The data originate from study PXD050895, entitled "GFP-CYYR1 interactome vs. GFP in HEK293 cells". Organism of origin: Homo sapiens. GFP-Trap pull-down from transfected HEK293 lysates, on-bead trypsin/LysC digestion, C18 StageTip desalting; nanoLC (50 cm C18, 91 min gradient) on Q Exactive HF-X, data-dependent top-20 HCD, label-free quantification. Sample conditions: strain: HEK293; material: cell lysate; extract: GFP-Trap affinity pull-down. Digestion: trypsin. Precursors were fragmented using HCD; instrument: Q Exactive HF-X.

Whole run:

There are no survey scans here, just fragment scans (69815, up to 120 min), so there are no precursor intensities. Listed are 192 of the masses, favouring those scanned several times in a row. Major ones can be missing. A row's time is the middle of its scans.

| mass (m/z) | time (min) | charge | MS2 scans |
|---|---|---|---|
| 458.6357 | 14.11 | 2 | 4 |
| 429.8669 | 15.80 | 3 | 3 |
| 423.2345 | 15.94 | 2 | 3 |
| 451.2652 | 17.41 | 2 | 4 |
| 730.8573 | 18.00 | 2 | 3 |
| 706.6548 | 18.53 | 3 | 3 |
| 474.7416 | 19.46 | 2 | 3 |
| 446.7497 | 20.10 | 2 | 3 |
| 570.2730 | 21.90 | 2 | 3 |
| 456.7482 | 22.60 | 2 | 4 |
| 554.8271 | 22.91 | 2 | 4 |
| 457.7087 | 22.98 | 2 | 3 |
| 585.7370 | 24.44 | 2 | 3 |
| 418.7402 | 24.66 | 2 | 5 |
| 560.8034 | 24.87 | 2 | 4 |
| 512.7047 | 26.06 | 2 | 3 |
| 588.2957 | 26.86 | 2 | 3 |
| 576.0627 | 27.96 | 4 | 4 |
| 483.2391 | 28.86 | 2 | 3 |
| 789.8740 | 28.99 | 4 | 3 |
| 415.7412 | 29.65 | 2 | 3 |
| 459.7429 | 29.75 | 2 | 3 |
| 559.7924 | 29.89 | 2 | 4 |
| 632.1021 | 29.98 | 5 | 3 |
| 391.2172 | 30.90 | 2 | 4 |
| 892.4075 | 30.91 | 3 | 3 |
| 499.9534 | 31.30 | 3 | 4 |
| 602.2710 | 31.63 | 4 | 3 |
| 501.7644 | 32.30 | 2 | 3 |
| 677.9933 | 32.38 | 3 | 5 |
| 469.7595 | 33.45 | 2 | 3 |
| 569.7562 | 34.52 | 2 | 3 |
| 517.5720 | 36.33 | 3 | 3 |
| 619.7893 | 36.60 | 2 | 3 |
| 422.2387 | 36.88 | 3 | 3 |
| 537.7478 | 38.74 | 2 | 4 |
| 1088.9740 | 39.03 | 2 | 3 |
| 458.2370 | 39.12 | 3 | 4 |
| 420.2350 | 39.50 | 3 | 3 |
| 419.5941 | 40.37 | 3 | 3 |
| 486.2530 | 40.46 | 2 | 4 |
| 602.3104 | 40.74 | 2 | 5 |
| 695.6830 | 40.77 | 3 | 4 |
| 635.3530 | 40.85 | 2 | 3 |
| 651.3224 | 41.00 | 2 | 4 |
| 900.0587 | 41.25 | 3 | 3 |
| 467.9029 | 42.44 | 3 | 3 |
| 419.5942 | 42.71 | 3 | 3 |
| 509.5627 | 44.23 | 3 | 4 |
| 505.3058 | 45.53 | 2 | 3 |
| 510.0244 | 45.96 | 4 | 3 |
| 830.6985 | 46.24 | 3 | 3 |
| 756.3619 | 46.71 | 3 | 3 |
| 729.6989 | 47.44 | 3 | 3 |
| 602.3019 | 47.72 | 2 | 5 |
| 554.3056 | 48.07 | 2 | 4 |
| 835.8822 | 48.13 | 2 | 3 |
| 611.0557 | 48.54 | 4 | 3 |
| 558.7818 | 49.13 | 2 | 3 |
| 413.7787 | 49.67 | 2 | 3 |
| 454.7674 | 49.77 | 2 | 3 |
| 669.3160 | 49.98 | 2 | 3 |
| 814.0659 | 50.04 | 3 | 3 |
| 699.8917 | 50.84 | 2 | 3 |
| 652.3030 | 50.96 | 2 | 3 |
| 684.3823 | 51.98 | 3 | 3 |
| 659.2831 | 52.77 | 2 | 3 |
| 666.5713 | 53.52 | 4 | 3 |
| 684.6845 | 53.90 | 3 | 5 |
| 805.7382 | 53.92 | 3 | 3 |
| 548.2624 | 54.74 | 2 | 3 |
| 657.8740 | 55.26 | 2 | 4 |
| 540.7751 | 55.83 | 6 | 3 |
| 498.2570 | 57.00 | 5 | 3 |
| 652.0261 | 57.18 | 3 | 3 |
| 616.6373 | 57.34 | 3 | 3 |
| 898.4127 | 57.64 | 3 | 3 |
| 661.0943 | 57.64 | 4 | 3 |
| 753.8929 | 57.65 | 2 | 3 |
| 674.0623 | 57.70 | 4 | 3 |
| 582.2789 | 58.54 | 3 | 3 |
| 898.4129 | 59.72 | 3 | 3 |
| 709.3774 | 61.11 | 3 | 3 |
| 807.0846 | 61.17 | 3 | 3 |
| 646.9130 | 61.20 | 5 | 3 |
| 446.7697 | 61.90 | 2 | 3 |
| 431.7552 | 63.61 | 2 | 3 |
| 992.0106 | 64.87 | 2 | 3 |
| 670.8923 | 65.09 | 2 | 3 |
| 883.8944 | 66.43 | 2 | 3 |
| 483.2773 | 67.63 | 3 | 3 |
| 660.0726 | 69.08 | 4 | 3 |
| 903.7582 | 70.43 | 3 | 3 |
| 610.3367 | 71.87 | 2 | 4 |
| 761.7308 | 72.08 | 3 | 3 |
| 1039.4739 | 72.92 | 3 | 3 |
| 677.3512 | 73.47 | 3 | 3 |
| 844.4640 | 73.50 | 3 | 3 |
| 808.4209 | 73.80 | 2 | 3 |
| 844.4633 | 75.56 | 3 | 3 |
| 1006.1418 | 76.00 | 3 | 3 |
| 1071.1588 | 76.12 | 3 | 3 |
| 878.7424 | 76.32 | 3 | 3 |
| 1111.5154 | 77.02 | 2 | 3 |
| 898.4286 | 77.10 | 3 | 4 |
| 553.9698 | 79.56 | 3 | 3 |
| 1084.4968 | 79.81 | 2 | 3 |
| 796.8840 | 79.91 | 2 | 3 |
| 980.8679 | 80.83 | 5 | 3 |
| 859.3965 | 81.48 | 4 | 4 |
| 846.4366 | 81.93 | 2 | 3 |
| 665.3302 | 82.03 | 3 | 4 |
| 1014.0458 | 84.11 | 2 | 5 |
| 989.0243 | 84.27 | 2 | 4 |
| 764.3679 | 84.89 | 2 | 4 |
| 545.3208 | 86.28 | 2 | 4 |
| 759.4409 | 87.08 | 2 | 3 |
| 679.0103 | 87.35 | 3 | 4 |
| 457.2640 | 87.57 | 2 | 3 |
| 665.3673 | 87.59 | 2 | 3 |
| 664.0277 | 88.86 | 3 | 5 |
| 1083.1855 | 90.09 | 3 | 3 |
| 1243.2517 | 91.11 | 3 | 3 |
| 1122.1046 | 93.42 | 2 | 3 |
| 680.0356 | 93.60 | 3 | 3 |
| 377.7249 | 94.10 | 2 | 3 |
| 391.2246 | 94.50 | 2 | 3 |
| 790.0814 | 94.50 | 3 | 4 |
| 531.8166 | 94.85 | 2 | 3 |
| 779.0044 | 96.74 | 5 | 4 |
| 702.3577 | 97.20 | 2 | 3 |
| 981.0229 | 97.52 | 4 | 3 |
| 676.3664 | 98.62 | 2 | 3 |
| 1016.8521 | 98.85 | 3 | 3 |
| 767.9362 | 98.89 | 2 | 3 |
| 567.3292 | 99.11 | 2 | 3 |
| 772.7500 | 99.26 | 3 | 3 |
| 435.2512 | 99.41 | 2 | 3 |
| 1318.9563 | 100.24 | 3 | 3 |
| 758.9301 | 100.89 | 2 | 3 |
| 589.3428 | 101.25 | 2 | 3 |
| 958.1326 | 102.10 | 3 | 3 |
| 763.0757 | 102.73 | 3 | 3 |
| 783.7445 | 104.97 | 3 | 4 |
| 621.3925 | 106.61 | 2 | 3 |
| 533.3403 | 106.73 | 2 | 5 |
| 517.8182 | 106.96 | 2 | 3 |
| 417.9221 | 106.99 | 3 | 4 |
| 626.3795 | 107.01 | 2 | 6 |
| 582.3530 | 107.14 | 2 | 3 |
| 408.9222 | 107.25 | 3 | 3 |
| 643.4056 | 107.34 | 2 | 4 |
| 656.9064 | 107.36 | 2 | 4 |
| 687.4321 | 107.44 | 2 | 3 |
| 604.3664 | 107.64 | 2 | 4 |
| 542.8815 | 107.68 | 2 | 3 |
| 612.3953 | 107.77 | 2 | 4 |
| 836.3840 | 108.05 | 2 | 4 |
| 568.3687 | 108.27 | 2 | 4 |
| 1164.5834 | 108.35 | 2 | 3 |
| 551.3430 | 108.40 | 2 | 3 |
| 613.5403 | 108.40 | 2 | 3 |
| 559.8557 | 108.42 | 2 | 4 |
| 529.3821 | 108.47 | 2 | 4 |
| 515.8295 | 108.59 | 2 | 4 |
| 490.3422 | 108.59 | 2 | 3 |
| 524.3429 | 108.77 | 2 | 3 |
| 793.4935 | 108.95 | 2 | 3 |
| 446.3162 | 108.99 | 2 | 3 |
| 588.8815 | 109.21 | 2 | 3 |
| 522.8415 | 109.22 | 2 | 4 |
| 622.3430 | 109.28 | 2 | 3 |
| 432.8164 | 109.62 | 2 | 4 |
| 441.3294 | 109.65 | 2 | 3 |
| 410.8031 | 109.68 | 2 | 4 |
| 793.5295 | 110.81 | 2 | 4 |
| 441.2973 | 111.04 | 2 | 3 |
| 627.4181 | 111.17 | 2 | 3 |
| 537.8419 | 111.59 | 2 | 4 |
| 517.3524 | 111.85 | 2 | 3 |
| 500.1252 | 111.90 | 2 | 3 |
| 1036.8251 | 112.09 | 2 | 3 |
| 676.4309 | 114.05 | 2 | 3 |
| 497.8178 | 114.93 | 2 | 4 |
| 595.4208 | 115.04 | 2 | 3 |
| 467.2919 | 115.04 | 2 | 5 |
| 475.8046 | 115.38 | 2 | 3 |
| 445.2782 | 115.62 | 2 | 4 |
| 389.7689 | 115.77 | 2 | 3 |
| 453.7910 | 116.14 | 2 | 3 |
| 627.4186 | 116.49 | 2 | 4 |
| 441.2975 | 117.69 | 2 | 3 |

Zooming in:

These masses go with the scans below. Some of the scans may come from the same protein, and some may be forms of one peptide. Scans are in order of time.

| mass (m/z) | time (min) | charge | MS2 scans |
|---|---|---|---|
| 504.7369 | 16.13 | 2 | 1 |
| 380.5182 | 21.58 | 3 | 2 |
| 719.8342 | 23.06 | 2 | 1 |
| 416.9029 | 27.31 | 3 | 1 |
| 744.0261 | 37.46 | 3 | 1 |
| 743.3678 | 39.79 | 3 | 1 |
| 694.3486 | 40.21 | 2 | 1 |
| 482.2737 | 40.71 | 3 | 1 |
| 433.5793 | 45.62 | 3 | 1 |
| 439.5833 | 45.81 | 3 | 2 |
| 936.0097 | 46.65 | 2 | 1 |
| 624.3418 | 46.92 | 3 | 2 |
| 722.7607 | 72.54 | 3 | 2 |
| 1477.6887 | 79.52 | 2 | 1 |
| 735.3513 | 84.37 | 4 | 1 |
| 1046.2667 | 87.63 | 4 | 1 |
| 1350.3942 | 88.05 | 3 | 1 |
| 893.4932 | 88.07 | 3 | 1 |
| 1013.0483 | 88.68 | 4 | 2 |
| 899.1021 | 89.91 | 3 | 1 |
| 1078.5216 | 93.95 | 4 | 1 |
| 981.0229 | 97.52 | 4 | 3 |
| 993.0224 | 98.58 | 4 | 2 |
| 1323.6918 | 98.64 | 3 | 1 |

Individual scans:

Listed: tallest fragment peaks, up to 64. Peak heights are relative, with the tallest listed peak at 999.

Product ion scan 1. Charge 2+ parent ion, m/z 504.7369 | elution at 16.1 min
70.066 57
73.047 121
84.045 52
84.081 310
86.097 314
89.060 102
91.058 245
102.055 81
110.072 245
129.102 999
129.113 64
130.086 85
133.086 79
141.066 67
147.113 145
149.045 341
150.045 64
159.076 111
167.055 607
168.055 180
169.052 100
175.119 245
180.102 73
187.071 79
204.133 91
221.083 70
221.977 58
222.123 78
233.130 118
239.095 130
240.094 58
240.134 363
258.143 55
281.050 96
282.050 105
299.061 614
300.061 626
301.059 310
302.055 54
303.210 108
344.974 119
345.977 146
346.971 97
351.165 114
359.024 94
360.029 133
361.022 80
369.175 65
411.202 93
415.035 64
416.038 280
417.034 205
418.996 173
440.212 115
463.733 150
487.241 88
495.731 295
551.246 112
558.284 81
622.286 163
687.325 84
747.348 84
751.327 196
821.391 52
Fragment ions: 84.045: imm E-H2O | 84.081: imm K-NH3 | 102.055: a1 | 129.102: y1-H2O | 130.086: y1-NH3 | 147.113: y1 | 204.133: y2 | 240.134: b2-H2O | 258.143: b2 | 351.165: y3 | 369.175: b3-H2O | 440.212: y8 2+ | 495.731: p-H2O 2+ | 551.246: y5 | 558.284: y6-CH4SO | 622.286: y6 | 687.325: y7-CH4SO | 751.327: y7
Top candidate: EKEAAEM(+15.99)GK
Match confidence: secure

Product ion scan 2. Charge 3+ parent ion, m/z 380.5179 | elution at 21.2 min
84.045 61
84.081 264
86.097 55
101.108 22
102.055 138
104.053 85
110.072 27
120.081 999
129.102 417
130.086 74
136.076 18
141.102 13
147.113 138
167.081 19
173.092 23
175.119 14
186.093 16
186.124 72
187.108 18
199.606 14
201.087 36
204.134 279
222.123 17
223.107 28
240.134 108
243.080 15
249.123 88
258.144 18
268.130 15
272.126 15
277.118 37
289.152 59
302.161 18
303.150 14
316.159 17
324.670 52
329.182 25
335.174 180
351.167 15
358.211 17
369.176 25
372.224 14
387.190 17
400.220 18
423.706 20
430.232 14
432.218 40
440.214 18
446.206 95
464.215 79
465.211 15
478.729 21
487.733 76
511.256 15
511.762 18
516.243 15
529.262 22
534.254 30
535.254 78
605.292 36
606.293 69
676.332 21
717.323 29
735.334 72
Fragment ions: 84.045: imm E-H2O | 84.081: imm K-NH3 | 101.108: imm K | 102.055: imm E | 104.053: imm M | 120.081: imm F | 129.102: y1-H2O | 130.086: y1-NH3 | 147.113: y1 | 173.092: internal-EA-CO | 186.124: y2-H2O | 187.108: y2-NH3 | 201.087: internal-EA | 204.134: y2 | 240.134: internal-EK-H2O | 249.123: a2 | 258.144: internal-EK | 268.130: y5 2+ | 272.126: internal-EAA | 277.118: b2 | 303.150: b5 2+ | 329.182: internal-KEA | 335.174: y3 | 369.176: internal-EKE-H2O | 387.190: internal-EKE | 400.220: internal-KEAA | 423.706: y8-NH3 2+ | 432.218: y8 2+ | 446.206: y4-H2O | 464.215: y4 | 487.733: y9-H2O 2+ | 516.243: b4-H2O | 534.254: b4 | 535.254: y5 | 605.292: b5 | 606.293: y6 | 676.332: b6 | 717.323: y7-H2O | 735.334: y7
Top candidate: FEKEAAEMGK
Match confidence: secure

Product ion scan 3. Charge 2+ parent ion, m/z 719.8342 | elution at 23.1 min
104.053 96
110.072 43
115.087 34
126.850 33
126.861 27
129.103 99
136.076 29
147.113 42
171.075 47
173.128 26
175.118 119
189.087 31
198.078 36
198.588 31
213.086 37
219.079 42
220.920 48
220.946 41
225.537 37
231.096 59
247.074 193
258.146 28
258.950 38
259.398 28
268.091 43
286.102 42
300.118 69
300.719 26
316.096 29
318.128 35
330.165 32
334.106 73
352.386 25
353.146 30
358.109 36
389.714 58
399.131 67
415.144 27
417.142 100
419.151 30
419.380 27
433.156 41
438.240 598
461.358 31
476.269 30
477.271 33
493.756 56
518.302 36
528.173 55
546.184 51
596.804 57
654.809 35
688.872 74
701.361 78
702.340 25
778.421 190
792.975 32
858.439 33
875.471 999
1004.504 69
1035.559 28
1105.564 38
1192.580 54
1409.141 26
Fragment ions: 104.053: imm M | 136.076: imm Y | 171.075: internal-ST-H2O | 175.118: y1 | 189.087: internal-ST | 213.086: internal-TE-H2O | 219.079: a2 | 231.096: internal-TE | 247.074: b2 | 300.118: internal-STE-H2O | 316.096: b3-H2O | 318.128: internal-STE | 334.106: b3 | 389.714: y6 2+ | 417.142: b4-H2O | 433.156: internal-DSTE | 438.240: y7 2+ | 493.756: y8-H2O 2+ | 518.302: y4 | 546.184: b5-H2O | 596.804: y10 2+ | 701.361: internal-PPYSQK | 778.421: y6 | 858.439: y7-NH3 | 875.471: y7 | 1004.504: y8 | 1105.564: y9 | 1192.580: y10
Top candidate: MDSTEPPYSQKR
Match confidence: secure

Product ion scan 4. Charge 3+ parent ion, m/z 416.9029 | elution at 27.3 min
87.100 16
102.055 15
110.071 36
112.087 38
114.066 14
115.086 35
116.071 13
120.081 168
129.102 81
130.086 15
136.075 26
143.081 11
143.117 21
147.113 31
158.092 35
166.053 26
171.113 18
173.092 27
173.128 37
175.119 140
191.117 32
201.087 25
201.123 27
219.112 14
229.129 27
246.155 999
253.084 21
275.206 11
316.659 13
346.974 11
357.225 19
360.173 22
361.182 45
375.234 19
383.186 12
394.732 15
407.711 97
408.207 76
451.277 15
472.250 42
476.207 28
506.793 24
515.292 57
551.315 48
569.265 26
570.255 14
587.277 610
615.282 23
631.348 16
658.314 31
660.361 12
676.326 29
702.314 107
Fragment ions: 102.055: imm E | 112.087: imm R-NH3 | 120.081: imm F | 158.092: y1-NH3 | 175.119: y1 | 191.117: a2 | 219.112: b2 | 394.732: y6 2+ | 451.277: y7 2+ | 506.793: y8-H2O 2+ | 551.315: y9 2+ | 660.361: y5
Top candidate: FAELKEKIDR
Match confidence: probable

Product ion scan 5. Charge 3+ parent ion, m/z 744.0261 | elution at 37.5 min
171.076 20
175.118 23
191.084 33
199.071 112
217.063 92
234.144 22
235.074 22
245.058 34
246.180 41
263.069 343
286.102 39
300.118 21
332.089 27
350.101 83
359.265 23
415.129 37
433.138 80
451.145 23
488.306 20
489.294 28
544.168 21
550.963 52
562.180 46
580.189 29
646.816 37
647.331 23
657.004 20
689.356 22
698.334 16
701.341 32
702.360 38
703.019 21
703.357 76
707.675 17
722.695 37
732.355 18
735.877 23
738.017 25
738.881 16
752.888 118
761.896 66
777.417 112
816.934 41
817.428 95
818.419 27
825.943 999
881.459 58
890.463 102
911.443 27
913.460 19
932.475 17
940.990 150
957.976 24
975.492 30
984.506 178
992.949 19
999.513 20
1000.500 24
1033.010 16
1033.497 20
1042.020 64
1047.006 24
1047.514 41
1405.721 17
Fragment ions: 199.071: b2-CH4SO | 235.074: a2 | 245.058: b2-H2O | 246.180: y2 | 263.069: b2 | 286.102: b3-CH4SO | 332.089: b3-H2O | 350.101: b3 | 359.265: y3 | 433.138: b4-H2O | 451.145: b4 | 488.306: y4 | 562.180: b5-H2O | 580.189: b5 | 722.695: p-CH4SO 3+ | 738.017: p-H2O 3+ | 777.417: y12 2+ | 816.934: y13-H2O 2+ | 817.428: y13-NH3 2+ | 825.943: y13 2+ | 881.459: y14-H2O 2+ | 890.463: y14 2+ | 932.475: y15-NH3 2+ | 940.990: y15 2+ | 975.492: y16-H2O 2+ | 984.506: y16 2+ | 992.949: b16 2+ | 1033.010: y17-H2O 2+ | 1042.020: y17 2+
Top candidate: M(+15.99)DSTEPPYSQK(+14.02)RYEEIVK
Match confidence: uncertain
Other candidates: M(+15.99)DSTEPPYSQKR(+14.02)YEEIVK (outside chance)
Same sequence; the site is what is uncertain.

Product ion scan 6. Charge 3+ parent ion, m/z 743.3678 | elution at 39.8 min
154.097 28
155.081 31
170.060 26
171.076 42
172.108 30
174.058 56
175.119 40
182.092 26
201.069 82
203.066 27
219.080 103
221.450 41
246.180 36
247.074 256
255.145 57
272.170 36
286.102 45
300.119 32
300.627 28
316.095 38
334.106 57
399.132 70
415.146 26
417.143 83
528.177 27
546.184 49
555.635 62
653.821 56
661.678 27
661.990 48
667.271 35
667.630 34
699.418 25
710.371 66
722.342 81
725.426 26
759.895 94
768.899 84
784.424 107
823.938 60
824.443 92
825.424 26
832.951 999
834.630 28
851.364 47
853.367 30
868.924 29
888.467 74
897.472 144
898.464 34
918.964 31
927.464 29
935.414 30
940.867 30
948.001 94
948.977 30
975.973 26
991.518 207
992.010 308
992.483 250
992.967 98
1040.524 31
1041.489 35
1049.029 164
Fragment ions: 203.066: internal-DS | 219.080: a2 | 246.180: y2 | 247.074: b2 | 316.095: b3-H2O | 334.106: b3 | 417.143: b4-H2O | 546.184: b5-H2O | 784.424: y12 2+ | 823.938: y13-H2O 2+ | 824.443: y13-NH3 2+ | 832.951: y13 2+ | 888.467: y14-H2O 2+ | 897.472: y14 2+ | 935.414: b15 2+ | 948.001: y15 2+ | 991.518: y16 2+ | 1040.524: y17-NH3 2+ | 1041.489: b17 2+ | 1049.029: y17 2+
Top candidate: MDSTEPPYSQKR(+28.03)YEEIVK
Match confidence: uncertain
Other candidates: MDSTEPPYSQK(+28.03)RYEEIVK (outside chance)
Same sequence; the site is what is uncertain.

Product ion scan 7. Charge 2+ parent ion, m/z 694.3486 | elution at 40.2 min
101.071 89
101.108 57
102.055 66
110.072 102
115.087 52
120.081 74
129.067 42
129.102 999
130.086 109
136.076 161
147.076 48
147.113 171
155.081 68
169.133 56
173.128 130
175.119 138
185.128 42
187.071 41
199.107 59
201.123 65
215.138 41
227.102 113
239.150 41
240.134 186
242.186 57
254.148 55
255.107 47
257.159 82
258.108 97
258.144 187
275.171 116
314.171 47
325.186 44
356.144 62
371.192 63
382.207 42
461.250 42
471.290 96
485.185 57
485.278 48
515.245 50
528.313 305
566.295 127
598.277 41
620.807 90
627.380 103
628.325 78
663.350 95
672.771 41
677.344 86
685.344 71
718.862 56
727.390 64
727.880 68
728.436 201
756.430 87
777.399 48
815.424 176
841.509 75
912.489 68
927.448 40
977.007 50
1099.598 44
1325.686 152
Fragment ions: 102.055: imm E | 175.119: y1 | 461.250: y4 | 566.295: y10 2+ | 598.277: b11-H2O 2+ | 685.344: p-H2O 2+ | 927.448: b8
Top candidate: (+42.01)-VDRLANSEANTR
Match confidence: favoured
Other candidates: TLATEHEALM(+15.99)QK (outside chance)
The fragments do not clearly separate these candidates.
Likely co-fragmented peptide: KEAGELKPEEEITVGPVQK/3 at m/z 694.37, with 147.113: y1 | 258.144: b2 | 275.171: y2 | 471.290: y4 | 515.245: b5 | 528.313: y5 | 627.380: y6 | 628.325: b6 | 756.430: b7 | 841.509: y8 | 1099.598: y10

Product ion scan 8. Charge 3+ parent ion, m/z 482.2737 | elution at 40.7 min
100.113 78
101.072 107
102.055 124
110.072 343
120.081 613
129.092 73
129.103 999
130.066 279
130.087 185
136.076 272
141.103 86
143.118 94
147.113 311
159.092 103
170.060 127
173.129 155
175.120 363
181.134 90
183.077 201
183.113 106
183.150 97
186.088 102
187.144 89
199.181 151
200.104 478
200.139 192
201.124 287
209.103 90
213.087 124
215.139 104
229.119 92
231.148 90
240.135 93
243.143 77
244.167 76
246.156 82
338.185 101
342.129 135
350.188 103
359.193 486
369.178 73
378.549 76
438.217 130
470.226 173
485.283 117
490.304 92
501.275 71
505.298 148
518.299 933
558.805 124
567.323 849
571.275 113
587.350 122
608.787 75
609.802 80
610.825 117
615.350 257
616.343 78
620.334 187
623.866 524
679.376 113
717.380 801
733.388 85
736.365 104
Fragment ions: 102.055: imm E | 120.081: imm F | 129.103: y1-H2O | 130.087: y1-NH3 | 147.113: y1 | 342.129: internal-PDE | 350.188: y6-H2O 2+ | 359.193: y6 2+ | 470.226: internal-PDEK | 490.304: a4 | 501.275: b4-NH3 | 505.298: y4 | 518.299: b4 | 571.275: internal-PDEKT | 615.350: b5 | 717.380: y6
Top candidate: KIEFPLPDEKTK
Match confidence: secure

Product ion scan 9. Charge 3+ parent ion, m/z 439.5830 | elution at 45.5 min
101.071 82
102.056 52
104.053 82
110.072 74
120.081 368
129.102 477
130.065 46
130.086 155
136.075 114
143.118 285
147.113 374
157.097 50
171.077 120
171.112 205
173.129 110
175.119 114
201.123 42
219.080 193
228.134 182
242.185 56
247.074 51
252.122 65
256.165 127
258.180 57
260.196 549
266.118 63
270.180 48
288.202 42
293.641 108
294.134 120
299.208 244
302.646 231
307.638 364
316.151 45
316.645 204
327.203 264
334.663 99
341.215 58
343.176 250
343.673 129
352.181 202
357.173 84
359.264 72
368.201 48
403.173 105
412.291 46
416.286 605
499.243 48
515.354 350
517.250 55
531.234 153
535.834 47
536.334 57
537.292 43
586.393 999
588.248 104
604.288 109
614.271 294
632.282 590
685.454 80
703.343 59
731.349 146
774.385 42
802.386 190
Fragment ions: 101.071: imm Q | 104.053: imm M | 129.102: y1-H2O | 130.086: y1-NH3 | 143.118: internal-VA-CO | 147.113: y1 | 157.097: internal-VG | 171.112: internal-VA | 173.129: internal-TV-CO | 201.123: internal-TV | 219.080: a2 | 228.134: internal-AVG | 242.185: y2-H2O | 247.074: b2 | 256.165: internal-VGV | 258.180: y5 2+ | 260.196: y2 | 266.118: b4 2+ | 270.180: internal-VAV | 307.638: b5-H2O 2+ | 316.645: b5 2+ | 327.203: internal-VAVG | 357.173: b6-H2O 2+ | 359.264: y3 | 403.173: b3 | 416.286: y4 | 515.354: y5 | 531.234: b4 | 535.834: y10 2+ | 536.334: y10 2+ 13C | 586.393: y6 | 604.288: a5 | 614.271: b5-H2O | 632.282: b5 | 685.454: y7 | 731.349: b6 | 802.386: b7
Top candidate: DMRQTVAVGVIK
Match confidence: secure

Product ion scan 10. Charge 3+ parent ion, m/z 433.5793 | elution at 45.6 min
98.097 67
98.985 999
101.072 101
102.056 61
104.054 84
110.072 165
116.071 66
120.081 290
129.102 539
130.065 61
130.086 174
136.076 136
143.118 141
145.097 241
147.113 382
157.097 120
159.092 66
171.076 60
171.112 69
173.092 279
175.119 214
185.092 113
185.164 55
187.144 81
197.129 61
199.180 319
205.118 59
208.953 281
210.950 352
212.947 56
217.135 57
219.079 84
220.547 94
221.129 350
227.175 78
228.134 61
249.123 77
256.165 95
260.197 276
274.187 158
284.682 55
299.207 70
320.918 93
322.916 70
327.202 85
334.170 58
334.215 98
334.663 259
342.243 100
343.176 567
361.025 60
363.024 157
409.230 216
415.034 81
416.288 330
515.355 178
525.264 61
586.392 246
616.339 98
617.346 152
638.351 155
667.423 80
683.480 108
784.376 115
Fragment ions: 101.072: imm Q | 104.054: imm M | 129.102: y1-H2O | 130.086: y1-NH3 | 147.113: y1 | 260.197: y2 | 416.288: y4 | 515.355: y5 | 586.392: y6 | 784.376: b7
Top candidate: D(-18.01)MRQTVAVGVIK
Match confidence: outside chance
Other candidates: DMRQT(-18.01)VAVGVIK (outside chance)
Same sequence; the site is what is uncertain.

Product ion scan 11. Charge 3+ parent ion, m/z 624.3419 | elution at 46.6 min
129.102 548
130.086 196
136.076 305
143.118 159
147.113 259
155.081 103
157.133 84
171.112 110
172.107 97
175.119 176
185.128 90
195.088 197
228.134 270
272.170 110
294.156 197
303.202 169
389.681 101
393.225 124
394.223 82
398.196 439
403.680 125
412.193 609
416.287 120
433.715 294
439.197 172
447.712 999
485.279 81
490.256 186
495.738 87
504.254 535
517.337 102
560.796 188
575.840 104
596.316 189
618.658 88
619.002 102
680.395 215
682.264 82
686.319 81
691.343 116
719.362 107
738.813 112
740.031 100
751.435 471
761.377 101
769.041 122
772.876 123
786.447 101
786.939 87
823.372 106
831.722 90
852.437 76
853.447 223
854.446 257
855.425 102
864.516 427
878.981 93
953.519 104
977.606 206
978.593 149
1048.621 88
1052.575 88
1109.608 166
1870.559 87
Fragment ions: 129.102: y1-H2O | 130.086: y1-NH3 | 136.076: imm Y | 143.118: internal-LG-CO | 147.113: y1 | 157.133: internal-AL-CO | 171.112: internal-LG | 185.128: internal-AL | 303.202: y3 | 403.680: b7-NH3 2+ | 412.193: b7 2+ | 416.287: y4 | 439.197: b8-NH3 2+ | 447.712: b8 2+ | 495.738: b9-NH3 2+ | 504.254: b9 2+ | 517.337: y5 | 560.796: b10 2+ | 596.316: b11 2+ | 680.395: y6 | 686.319: b6 | 719.362: b13-H2O 2+ | 751.435: y7 | 786.447: y14 2+ | 823.372: b7 | 854.446: b16-NH3 2+ | 864.516: y8 | 878.981: y16 2+ | 977.606: y9
Top candidate: NGQTREHALLAYTLGVK
Match confidence: secure

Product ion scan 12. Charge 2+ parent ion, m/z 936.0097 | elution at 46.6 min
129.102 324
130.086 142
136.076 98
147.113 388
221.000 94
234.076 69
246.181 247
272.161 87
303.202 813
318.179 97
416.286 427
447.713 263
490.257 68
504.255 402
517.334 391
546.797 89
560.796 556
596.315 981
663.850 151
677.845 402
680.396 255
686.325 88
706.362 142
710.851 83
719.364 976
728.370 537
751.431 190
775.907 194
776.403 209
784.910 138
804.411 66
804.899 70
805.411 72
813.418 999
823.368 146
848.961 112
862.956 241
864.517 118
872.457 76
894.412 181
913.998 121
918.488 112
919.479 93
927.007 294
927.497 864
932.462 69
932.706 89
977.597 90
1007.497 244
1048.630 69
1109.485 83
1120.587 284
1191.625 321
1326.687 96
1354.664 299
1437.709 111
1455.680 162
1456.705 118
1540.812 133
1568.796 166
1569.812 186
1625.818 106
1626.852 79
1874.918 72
Same neutral mass as scan 11, in a different charge state and at about the same time. Shared peaks include that scan's y1, y3, y4, y5, y6, y7, y8 and y9.
Fragment ions: 129.102: y1-H2O | 130.086: y1-NH3 | 136.076: imm Y | 147.113: y1 | 246.181: y2 | 272.161: internal-TLG | 303.202: y3 | 416.286: y4 | 447.713: b8 2+ | 504.255: b9 2+ | 517.334: y5 | 560.796: b10 2+ | 596.315: b11 2+ | 677.845: b12 2+ | 680.396: y6 | 686.325: b6 | 719.364: b13-H2O 2+ | 728.370: b13 2+ | 751.431: y7 | 775.907: b14-H2O 2+ | 776.403: b14-NH3 2+ | 784.910: b14 2+ | 804.411: b15-H2O 2+ | 804.899: b15-NH3 2+ | 813.418: b15 2+ | 823.368: b7 | 862.956: b16 2+ | 864.517: y8 | 894.412: b8 | 927.007: p-H2O 2+ | 927.497: p-NH3 2+ | 977.597: y9 | 1007.497: b9 | 1048.630: y10 | 1120.587: b10 | 1191.625: b11 | 1326.687: a12 | 1354.664: b12 | 1437.709: b13-H2O | 1540.812: a14 | 1568.796: b14 | 1569.812: b14 13C | 1625.818: b15
Top candidate: NGQTREHALLAYTLGVK
Match confidence: secure

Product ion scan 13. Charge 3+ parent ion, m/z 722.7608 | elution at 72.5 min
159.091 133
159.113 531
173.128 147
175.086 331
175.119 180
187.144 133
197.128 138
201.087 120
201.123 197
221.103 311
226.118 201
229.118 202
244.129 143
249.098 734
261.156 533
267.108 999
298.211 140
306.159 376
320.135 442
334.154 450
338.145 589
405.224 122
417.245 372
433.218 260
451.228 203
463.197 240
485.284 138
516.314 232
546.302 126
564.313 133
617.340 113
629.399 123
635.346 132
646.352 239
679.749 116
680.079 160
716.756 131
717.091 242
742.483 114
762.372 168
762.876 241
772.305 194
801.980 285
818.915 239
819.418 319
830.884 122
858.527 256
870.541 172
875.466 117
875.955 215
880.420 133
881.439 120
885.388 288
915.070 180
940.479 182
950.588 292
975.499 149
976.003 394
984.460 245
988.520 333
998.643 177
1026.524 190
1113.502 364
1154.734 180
Fragment ions: 226.118: b4 2+ | 244.129: y2-NH3 | 249.098: b2-H2O | 261.156: y2 | 267.108: b2 | 298.211: internal-ALL | 320.135: b3-H2O | 338.145: b3 | 417.245: y4 | 433.218: b4-H2O | 451.228: b4 | 516.314: y5 | 546.302: b5-H2O | 564.313: b5 | 617.340: b6-H2O | 629.399: y6 | 635.346: b6 | 679.749: y19 3+ | 680.079: y19 3+ 13C | 716.756: p-H2O 3+ | 717.091: p-NH3 3+ | 742.483: y7 | 801.980: y15 2+ | 858.527: y16 2+ | 870.541: y8 | 915.070: y17 2+ | 950.588: y18 2+ | 998.643: y9 | 1154.734: y11
Top candidate: EHALLAYTLGVKQLIVGVNK
Match confidence: secure

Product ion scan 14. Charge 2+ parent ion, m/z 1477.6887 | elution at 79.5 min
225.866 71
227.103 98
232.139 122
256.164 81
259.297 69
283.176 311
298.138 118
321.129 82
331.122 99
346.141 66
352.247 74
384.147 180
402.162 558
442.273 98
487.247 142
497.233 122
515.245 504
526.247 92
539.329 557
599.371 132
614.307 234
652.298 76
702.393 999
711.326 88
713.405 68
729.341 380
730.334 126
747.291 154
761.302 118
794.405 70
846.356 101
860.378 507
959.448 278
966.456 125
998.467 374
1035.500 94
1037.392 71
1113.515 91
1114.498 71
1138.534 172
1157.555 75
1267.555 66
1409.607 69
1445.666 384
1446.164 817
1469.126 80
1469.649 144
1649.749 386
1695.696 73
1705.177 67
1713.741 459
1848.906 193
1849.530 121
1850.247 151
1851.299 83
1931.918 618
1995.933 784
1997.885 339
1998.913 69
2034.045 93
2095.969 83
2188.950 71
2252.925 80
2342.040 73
Fragment ions: 232.139: y2 | 256.164: internal-AAI | 283.176: internal-PGK | 331.122: b4 | 346.141: internal-VDM | 384.147: b5-H2O | 402.162: b5 | 442.273: y4 | 487.247: a6 | 497.233: b6-H2O | 515.245: b6 | 539.329: y5 | 614.307: b7 | 702.393: y6 | 711.326: b8-H2O | 729.341: b8 | 860.378: b9 | 959.448: b10 | 998.467: y18 2+ | 1113.515: b12 | 1138.534: y10 | 1469.649: y13 | 1649.749: y15-CH4SO | 1713.741: y15 | 1931.918: y18-CH4SO | 1995.933: y18
Top candidate: SGDAAIVDMVPGKPM(+15.99)CVESFSDYPPLGR
Match confidence: secure

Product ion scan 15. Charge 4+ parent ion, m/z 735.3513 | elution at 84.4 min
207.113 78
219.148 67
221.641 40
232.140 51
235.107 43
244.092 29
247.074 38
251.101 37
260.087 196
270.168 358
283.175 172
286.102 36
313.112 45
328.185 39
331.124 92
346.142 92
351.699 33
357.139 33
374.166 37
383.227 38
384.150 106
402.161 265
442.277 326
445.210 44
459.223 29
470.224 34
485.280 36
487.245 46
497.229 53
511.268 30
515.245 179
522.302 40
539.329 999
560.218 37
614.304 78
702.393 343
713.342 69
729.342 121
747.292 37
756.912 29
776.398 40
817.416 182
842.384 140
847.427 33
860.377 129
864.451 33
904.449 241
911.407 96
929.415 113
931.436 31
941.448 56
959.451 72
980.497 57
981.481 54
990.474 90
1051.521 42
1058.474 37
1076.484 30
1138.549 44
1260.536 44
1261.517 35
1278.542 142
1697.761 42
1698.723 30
Against scan 14, this peptide measures about 15.99 Da lighter. Shared peaks include scan 14's b8, b9, b10, y2, y4, y5, y6 and y10. Moved by the same mass, divided by the ion's charge: that scan's y15 to 1697.761, y18 2+ to 990.474.
Fragment ions: 207.113: internal-SF-CO | 221.641: y4 2+ | 232.140: y2 | 235.107: internal-SF | 244.092: internal-GDA | 247.074: internal-DM | 260.087: b3 | 270.168: y5 2+ | 283.175: internal-PGK | 313.112: b4-H2O | 328.185: internal-IVD | 331.124: b4 | 346.142: internal-VDM | 351.699: y6 2+ | 374.166: a5 | 384.150: b5-H2O | 402.161: b5 | 442.277: y4 | 445.210: internal-VDMV | 459.223: internal-IVDM | 511.268: internal-PGKPM | 515.245: b6 | 522.302: y5-NH3 | 539.329: y5 | 560.218: internal-PMCVE | 702.393: y6 | 729.342: b8 | 817.416: y7 | 860.377: b9 | 904.449: y8 | 959.451: b10 | 990.474: y18 2+ | 1051.521: y9 | 1138.549: y10 | 1697.761: y15
Top candidate: SGDAAIVDMVPGKPMCVESFSDYPPLGR
Match confidence: secure

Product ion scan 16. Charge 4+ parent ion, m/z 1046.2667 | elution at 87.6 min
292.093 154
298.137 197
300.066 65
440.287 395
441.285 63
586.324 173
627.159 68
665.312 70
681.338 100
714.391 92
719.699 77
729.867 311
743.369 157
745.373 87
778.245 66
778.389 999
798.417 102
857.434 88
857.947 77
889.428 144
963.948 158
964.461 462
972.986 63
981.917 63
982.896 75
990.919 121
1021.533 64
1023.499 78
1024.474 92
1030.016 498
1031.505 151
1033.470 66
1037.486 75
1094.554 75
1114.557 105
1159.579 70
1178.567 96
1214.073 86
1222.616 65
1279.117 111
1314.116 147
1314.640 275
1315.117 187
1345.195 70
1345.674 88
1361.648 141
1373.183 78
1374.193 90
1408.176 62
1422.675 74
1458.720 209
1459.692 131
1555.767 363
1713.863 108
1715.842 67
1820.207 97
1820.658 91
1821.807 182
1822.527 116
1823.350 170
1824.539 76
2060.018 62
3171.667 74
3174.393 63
Fragment ions: 298.137: internal-PAE | 681.338: y11 2+ | 729.867: y12 2+ | 745.373: y6 | 778.389: y13 2+ | 1021.533: b9 | 1030.016: b17 2+ | 1178.567: b20 2+ | 1361.648: y11 | 1458.720: y12 | 1555.767: y13
Top candidate: ISVDEALRHPYITVWYDPAEAEAPPPQIYDAQLEER
Match confidence: uncertain

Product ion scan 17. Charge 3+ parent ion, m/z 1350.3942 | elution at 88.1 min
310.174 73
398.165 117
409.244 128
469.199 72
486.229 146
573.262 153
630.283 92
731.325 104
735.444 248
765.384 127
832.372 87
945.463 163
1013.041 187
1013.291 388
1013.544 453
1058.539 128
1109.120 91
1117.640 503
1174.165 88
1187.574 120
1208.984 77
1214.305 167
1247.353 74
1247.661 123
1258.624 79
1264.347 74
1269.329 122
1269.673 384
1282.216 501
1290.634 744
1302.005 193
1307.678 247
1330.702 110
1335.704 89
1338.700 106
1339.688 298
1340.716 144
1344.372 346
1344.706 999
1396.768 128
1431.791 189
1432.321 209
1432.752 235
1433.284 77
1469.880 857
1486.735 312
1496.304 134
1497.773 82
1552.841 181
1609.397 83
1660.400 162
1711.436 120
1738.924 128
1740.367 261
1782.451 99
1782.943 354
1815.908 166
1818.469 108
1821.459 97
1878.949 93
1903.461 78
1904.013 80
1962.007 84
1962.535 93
Fragment ions: 310.174: y2 | 398.165: b4-NH3 | 409.244: y3 | 469.199: b5-NH3 | 486.229: b5 | 573.262: b6 | 630.283: b7 | 731.325: b8 | 735.444: y12 2+ | 832.372: b9 | 945.463: b10 | 1058.539: b11 | 1109.120: y19-NH3 2+ | 1117.640: y19 2+ | 1174.165: y20 2+ | 1187.574: b12 | 1258.624: b13 | 1282.216: y22 2+ | 1290.634: b25 2+ | 1330.702: y23-H2O 2+ | 1344.372: p-H2O 3+ | 1344.706: p-NH3 3+ | 1431.791: y25 2+ | 1469.880: y12 | 1486.735: b15 | 1496.304: y26 2+ | 1552.841: y27 2+ | 1609.397: y28 2+ | 1738.924: y31 2+ | 1782.451: y32 2+ | 1782.943: y32 2+ 13C | 1815.908: b18
Top candidate: KDGNASGTTLLEALDCILPPTRPTDKPLRLPLQDVYK
Match confidence: probable

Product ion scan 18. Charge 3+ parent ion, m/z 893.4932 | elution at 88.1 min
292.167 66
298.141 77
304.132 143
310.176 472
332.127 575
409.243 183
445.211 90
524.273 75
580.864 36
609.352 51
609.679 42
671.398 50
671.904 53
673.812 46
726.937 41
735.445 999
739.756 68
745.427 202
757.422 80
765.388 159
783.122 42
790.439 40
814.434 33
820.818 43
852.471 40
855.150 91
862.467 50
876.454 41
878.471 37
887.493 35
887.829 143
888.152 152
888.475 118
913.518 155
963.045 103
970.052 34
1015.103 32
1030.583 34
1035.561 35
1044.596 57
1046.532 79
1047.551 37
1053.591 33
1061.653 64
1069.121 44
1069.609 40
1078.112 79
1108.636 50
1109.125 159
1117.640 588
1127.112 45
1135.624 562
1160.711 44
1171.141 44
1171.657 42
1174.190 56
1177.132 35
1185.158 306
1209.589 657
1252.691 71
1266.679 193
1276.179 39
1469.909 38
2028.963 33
Relative to scan 17, this peptide measures about 1370.70 Da lighter. The peaks in common include scan 17's y2, y3, y12, y12 2+, y19 2+ and y20 2+. Shifted by that mass: scan 17's b18 to 445.211 (b4 here).
Fragment ions: 292.167: y2-H2O | 304.132: a3 | 310.176: y2 | 332.127: b3 | 409.243: y3 | 445.211: b4 | 524.273: y4 | 671.398: y11 2+ | 671.904: y11 2+ 13C | 726.937: y12-NH3 2+ | 735.445: y12 2+ | 783.122: y20 3+ | 820.818: y21 3+ | 852.471: b15 2+ | 855.150: y22 3+ | 862.467: y7 | 878.471: b8-H2O | 887.493: p-H2O 3+ | 887.829: p-NH3 3+ | 970.052: y16 2+ | 1069.121: y18 2+ | 1069.609: b19-NH3 2+ | 1078.112: b19 2+ | 1108.636: y19-H2O 2+ | 1109.125: y19-NH3 2+ | 1117.640: y19 2+ | 1127.112: b20-NH3 2+ | 1135.624: b20 2+ | 1174.190: y20 2+ | 1185.158: b21 2+ | 1209.589: b11 | 1266.679: b22 2+ | 1469.909: y12
Top candidate: DCILPPTRPTDKPLRLPLQDVYK
Match confidence: secure

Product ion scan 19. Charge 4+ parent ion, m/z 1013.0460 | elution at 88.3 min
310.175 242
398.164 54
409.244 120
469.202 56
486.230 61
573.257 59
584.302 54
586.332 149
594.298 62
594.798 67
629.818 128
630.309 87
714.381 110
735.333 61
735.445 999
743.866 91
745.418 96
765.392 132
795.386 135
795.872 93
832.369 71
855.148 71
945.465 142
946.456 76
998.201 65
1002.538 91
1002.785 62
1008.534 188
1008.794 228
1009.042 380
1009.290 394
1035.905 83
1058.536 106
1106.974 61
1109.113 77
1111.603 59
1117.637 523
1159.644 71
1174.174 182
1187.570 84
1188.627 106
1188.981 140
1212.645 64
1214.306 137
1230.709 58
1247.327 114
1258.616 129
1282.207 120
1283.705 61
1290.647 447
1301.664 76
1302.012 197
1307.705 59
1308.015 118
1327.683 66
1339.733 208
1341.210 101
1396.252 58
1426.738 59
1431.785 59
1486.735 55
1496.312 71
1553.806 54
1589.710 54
The same neutral mass as scan 17, at another charge and at about the same time. The peaks in common include scan 17's y2, y3, y12 2+, y19 2+, y20 2+, y22 2+, y25 2+ and y26 2+.
Fragment ions: 310.175: y2 | 398.164: b4-NH3 | 409.244: y3 | 469.202: b5-NH3 | 486.230: b5 | 573.257: b6 | 594.298: b12 2+ | 594.798: b12 2+ 13C | 629.818: b13 2+ | 735.445: y12 2+ | 743.866: b15 2+ | 745.418: y19 3+ | 795.386: b16 2+ | 832.369: b9 | 855.148: y22 3+ | 945.465: b10 | 1008.534: p-H2O 4+ | 1008.794: p-NH3 4+ | 1009.042: p-NH3 4+ 13C | 1009.290: p-NH3 4+ 13C2 | 1058.536: b11 | 1106.974: y29 3+ | 1109.113: y19-NH3 2+ | 1117.637: y19 2+ | 1159.644: y31 3+ | 1174.174: y20 2+ | 1187.570: b12 | 1214.306: b34 3+ | 1230.709: y21 2+ | 1247.327: b35 3+ | 1258.616: b13 | 1282.207: y22 2+ | 1290.647: b25 2+ | 1307.705: y36 3+ | 1339.733: y23 2+ | 1431.785: y25 2+ | 1486.735: b15 | 1496.312: y26 2+
Top candidate: KDGNASGTTLLEALDCILPPTRPTDKPLRLPLQDVYK
Match confidence: probable

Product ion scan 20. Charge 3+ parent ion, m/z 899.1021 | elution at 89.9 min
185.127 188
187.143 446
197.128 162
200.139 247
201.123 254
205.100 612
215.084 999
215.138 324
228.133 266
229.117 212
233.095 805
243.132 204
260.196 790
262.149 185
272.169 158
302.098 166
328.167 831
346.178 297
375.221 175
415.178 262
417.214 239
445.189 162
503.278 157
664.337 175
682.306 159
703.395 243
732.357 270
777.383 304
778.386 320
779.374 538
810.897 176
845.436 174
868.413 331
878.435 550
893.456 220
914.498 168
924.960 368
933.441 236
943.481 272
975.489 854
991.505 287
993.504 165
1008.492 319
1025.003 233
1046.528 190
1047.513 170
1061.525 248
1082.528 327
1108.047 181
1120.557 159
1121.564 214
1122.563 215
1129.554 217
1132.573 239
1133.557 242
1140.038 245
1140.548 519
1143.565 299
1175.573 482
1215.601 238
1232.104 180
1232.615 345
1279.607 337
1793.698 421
Fragment ions: 185.127: internal-LA | 187.143: internal-TL-CO | 197.128: internal-TL-H2O | 200.139: internal-AK | 201.123: internal-VT | 205.100: a2 | 215.084: b2-H2O | 215.138: internal-TL | 229.117: internal-LD | 233.095: b2 | 260.196: y2 | 302.098: internal-ADD | 328.167: b3-H2O | 346.178: b3 | 375.221: y3 | 415.178: internal-LADD | 417.214: b4 | 445.189: internal-TLDD | 503.278: y5 | 703.395: y7 | 810.897: y15 2+ | 868.413: y16 2+ | 924.960: y17 2+ | 933.441: y9 | 943.481: y18-CH4SO 2+ | 975.489: y18 2+ | 1025.003: y19 2+ | 1061.525: y10 | 1082.528: y20 2+ | 1108.047: y21-CH4SO 2+ | 1132.573: y11 | 1140.038: y21 2+ | 1140.548: y21 2+ 13C | 1143.565: y22-CH4SO 2+ | 1175.573: y22 2+ | 1232.104: y23 2+ | 1232.615: y23 2+ 13C | 1279.607: y12
Top candidate: MTLADDVTLDDLIM(+15.99)AKDDLSGADIK
Match confidence: secure

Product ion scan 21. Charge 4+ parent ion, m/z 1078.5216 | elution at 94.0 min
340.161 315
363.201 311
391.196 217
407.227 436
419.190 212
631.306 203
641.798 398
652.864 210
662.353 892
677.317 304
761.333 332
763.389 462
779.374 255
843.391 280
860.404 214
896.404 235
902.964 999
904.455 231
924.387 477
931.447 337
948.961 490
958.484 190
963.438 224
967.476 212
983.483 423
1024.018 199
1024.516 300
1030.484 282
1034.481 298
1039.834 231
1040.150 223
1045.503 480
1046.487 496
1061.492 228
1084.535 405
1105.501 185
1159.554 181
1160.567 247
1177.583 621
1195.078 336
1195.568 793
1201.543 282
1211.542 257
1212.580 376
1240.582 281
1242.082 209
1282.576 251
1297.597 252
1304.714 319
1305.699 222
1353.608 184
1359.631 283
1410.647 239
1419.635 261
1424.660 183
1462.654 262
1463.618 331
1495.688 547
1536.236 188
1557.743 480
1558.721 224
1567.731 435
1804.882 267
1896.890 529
Fragment ions: 631.306: internal-PDTVAF | 652.864: y10 2+ | 761.333: b7 | 843.391: b8-NH3 | 860.404: b8 | 902.964: y15 2+ | 931.447: b9 | 958.484: y16-H2O 2+ | 967.476: y16 2+ | 1024.018: y17 2+ | 1024.516: y17 2+ 13C | 1045.503: y27 3+ | 1061.492: b10-NH3 | 1159.554: b11-H2O | 1160.567: b11-NH3 | 1177.583: b11 | 1240.582: y21 2+ | 1297.597: y22 2+ | 1304.714: y10 | 1410.647: y24-NH3 2+ | 1462.654: y25 2+ | 1558.721: y27-H2O 2+ | 1567.731: y27 2+ | 1804.882: y15
Top candidate: IGYNPDTVAFVPISGWNGDNM(+15.99)LEPSANMPWFKGWKVTR
Match confidence: probable

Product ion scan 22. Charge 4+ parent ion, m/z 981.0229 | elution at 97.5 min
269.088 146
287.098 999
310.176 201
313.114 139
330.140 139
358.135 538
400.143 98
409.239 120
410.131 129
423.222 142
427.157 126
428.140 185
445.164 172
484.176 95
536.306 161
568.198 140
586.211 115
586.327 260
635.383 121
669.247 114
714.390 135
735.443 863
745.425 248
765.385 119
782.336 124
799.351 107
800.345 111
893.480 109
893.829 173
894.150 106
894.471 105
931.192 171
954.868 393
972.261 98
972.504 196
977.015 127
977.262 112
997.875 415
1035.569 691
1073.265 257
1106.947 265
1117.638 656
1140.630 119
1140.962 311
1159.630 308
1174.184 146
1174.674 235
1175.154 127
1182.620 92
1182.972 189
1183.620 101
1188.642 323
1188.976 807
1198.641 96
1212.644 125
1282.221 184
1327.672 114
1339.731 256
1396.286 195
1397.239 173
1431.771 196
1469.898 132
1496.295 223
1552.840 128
Against scan 19, this peptide measures about 128.09 Da lighter. Recurring here: that scan's y19 2+, y19 3+, y20 2+, y22 2+, y23 2+, y25 2+, y26 2+ and y31 3+. Shifted by that mass: scan 19's b5 to 358.135 (b4 here), b6 to 445.164 (b5 here).
Fragment ions: 269.088: b3-H2O | 287.098: b3 | 310.176: y2 | 330.140: a4 | 358.135: b4 | 409.239: y3 | 423.222: y7-NH3 2+ | 427.157: b5-H2O | 428.140: b5-NH3 | 445.164: b5 | 484.176: b6-H2O | 586.211: b7-NH3 | 735.443: y12 2+ | 745.425: y19 3+ | 799.351: b9-H2O | 800.345: b9-NH3 | 893.480: y23 3+ | 931.192: y24 3+ | 954.868: y25 3+ | 997.875: y26 3+ | 1035.569: y27 3+ | 1073.265: y28 3+ | 1106.947: y29 3+ | 1117.638: y19 2+ | 1140.630: y30 3+ | 1140.962: y30 3+ 13C | 1159.630: y31 3+ | 1174.184: y20 2+ | 1188.642: y32 3+ | 1188.976: y32 3+ 13C | 1282.221: y22 2+ | 1339.731: y23 2+ | 1396.286: y24 2+ | 1431.771: y25 2+ | 1469.898: y12 | 1496.295: y26 2+ | 1552.840: y27 2+
Top candidate: DGNASGTTLLEALDCILPPTRPTDKPLRLPLQDVYK
Match confidence: probable

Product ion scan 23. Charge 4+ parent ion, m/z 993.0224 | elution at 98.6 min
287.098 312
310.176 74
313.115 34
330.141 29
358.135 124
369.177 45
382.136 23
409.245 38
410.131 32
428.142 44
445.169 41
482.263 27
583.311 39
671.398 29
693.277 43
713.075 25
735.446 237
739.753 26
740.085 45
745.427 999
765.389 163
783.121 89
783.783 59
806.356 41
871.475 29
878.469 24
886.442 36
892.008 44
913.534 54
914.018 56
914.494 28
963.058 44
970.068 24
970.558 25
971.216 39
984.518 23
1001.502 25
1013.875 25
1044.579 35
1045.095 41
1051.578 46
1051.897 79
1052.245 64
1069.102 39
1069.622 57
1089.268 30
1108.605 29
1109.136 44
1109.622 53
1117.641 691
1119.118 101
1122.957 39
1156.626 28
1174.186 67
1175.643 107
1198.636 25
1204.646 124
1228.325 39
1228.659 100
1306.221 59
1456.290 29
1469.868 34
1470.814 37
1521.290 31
Relative to scan 22, this peptide measures about 48.00 Da heavier. Shared peaks include scan 22's b5, y2, y3, y12, y12 2+, y19 2+, y19 3+ and y20 2+. Shifted by that mass, divided by the ion's charge: scan 22's y22 2+ to 1306.221, y26 3+ to 1013.875, y27 3+ to 1051.578, y28 3+ to 1089.268, y29 3+ to 1122.957.
Fragment ions: 287.098: b3 | 310.176: y2 | 330.141: a4 | 358.135: b4 | 409.245: y3 | 428.142: b5-NH3 | 445.169: b5 | 671.398: y11 2+ | 713.075: y18 3+ | 735.446: y12 2+ | 745.427: y19 3+ | 783.121: y20 3+ | 892.008: y15 2+ | 970.068: y16 2+ | 1013.875: y26 3+ | 1051.578: y27 3+ | 1069.102: y18 2+ | 1089.268: y28 3+ | 1109.136: y19-NH3 2+ | 1117.641: y19 2+ | 1122.957: y29 3+ | 1156.626: y30 3+ | 1174.186: y20 2+ | 1175.643: y31 3+ | 1204.646: y32 3+ | 1228.325: y33 3+ | 1228.659: y33 3+ 13C | 1306.221: y22 2+ | 1469.868: y12
Top candidate: DGNASGTTLLEALDC(+47.98)ILPPTRPTDKPLRLPLQDVYK
Match confidence: probable

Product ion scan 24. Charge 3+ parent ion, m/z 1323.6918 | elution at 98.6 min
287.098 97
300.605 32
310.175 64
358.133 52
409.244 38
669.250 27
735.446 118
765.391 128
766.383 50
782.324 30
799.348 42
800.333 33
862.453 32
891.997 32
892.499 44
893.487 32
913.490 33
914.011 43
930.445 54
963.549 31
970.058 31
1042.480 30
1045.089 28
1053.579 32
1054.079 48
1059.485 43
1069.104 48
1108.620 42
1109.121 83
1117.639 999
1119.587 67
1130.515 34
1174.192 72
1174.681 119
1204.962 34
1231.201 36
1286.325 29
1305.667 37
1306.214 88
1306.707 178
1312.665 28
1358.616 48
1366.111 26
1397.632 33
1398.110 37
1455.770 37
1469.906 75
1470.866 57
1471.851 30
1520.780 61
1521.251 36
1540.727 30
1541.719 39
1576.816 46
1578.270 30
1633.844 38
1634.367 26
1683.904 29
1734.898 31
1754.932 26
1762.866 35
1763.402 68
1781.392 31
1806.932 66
Fragment ions: 287.098: b3 | 310.175: y2 | 358.133: b4 | 409.244: y3 | 735.446: y12 2+ | 799.348: b9-H2O | 800.333: b9-NH3 | 862.453: y7 | 891.997: y15 2+ | 892.499: y15 2+ 13C | 930.445: b10 | 970.058: y16 2+ | 1042.480: b11-NH3 | 1059.485: b11 | 1069.104: y18 2+ | 1108.620: y19-H2O 2+ | 1109.121: y19-NH3 2+ | 1117.639: y19 2+ | 1130.515: b12 | 1174.192: y20 2+ | 1306.214: y22 2+ | 1306.707: y22 2+ 13C | 1455.770: y25 2+ | 1469.906: y12 | 1683.904: y29 2+
Top candidate: DGNASGTTLLEALDC(+47.98)ILPPTRPTDKPLRLPLQDVYK
Match confidence: uncertain

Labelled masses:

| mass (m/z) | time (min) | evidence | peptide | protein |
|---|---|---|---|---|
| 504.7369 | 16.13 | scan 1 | EKEAAEM(+15.99)GK | EEF1A1 (or a close relative) |
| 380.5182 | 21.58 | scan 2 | FEKEAAEMGK | EEF1A1 (or a close relative) |
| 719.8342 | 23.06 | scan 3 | MDSTEPPYSQKR | EEF1A1 (or a close relative) |
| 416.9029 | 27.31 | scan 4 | FAELKEKIDR | EEF1A1 (or a close relative) |
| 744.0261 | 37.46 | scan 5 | M(+15.99)DSTEPPYSQK(+14.02)RYEEIVK (site uncertain) | EEF1A1 (or a close relative) |
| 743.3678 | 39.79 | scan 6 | MDSTEPPYSQKR(+28.03)YEEIVK (site uncertain) | EEF1A1 (or a close relative) |
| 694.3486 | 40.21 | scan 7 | (+42.01)-VDRLANSEANTR (uncertain) | PLEKHF2, if the peptide is right |
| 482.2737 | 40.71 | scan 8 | KIEFPLPDEKTK | PSMC1 |
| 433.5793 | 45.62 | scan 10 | D(-18.01)MRQTVAVGVIK (only a guess) | EEF1A1 (or a close relative), if the peptide is right |
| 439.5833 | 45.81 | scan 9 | DMRQTVAVGVIK | EEF1A1 (or a close relative) |
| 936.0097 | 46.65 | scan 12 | NGQTREHALLAYTLGVK | EEF1A1 (or a close relative) |
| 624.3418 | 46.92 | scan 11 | NGQTREHALLAYTLGVK | EEF1A1 (or a close relative) |
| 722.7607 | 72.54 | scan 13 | EHALLAYTLGVKQLIVGVNK | EEF1A1 (or a close relative) |
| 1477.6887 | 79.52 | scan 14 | SGDAAIVDMVPGKPM(+15.99)CVESFSDYPPLGR | EEF1A1 (or a close relative) |
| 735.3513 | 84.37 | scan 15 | SGDAAIVDMVPGKPMCVESFSDYPPLGR | EEF1A1 (or a close relative) |
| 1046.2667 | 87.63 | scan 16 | ISVDEALRHPYITVWYDPAEAEAPPPQIYDAQLEER (uncertain) | MAPK9, if the peptide is right |
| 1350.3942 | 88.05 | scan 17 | KDGNASGTTLLEALDCILPPTRPTDKPLRLPLQDVYK | EEF1A1 (or a close relative) |
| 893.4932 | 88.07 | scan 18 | DCILPPTRPTDKPLRLPLQDVYK | EEF1A1 (or a close relative) |
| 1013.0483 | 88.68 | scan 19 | KDGNASGTTLLEALDCILPPTRPTDKPLRLPLQDVYK | EEF1A1 (or a close relative) |
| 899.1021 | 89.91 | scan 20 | MTLADDVTLDDLIM(+15.99)AKDDLSGADIK | PSMC1 |
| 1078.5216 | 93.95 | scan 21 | IGYNPDTVAFVPISGWNGDNM(+15.99)LEPSANMPWFKGWKVTR | EEF1A1 (or a close relative) |
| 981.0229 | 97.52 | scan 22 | DGNASGTTLLEALDCILPPTRPTDKPLRLPLQDVYK | EEF1A1 (or a close relative) |
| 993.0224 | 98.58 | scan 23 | DGNASGTTLLEALDC(+47.98)ILPPTRPTDKPLRLPLQDVYK | EEF1A1 (or a close relative) |
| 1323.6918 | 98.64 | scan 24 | DGNASGTTLLEALDC(+47.98)ILPPTRPTDKPLRLPLQDVYK (only a guess) | EEF1A1 (or a close relative), if the peptide is right |

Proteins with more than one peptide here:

- Scans 1, 2, 3, 4, 5, 6, 9, 11, 12, 13, 14, 15, 17, 18, 19, 21, 22 and 23: 13 peptides of Elongation factor 1-alpha 1 (EEF1A1, P68104). These scans cover residues 42-51, 130-172, 181-255, 372-381, 396-423 and 428-439 of its 462 residues. Each could also come from a close relative. Scans 10 and 24 may belong here too.
- Scans 8 and 20: 2 peptides of 26S proteasome regulatory subunit 4 (PSMC1, P62191). These scans cover residues 350-361 and 372-396 of its 440 residues.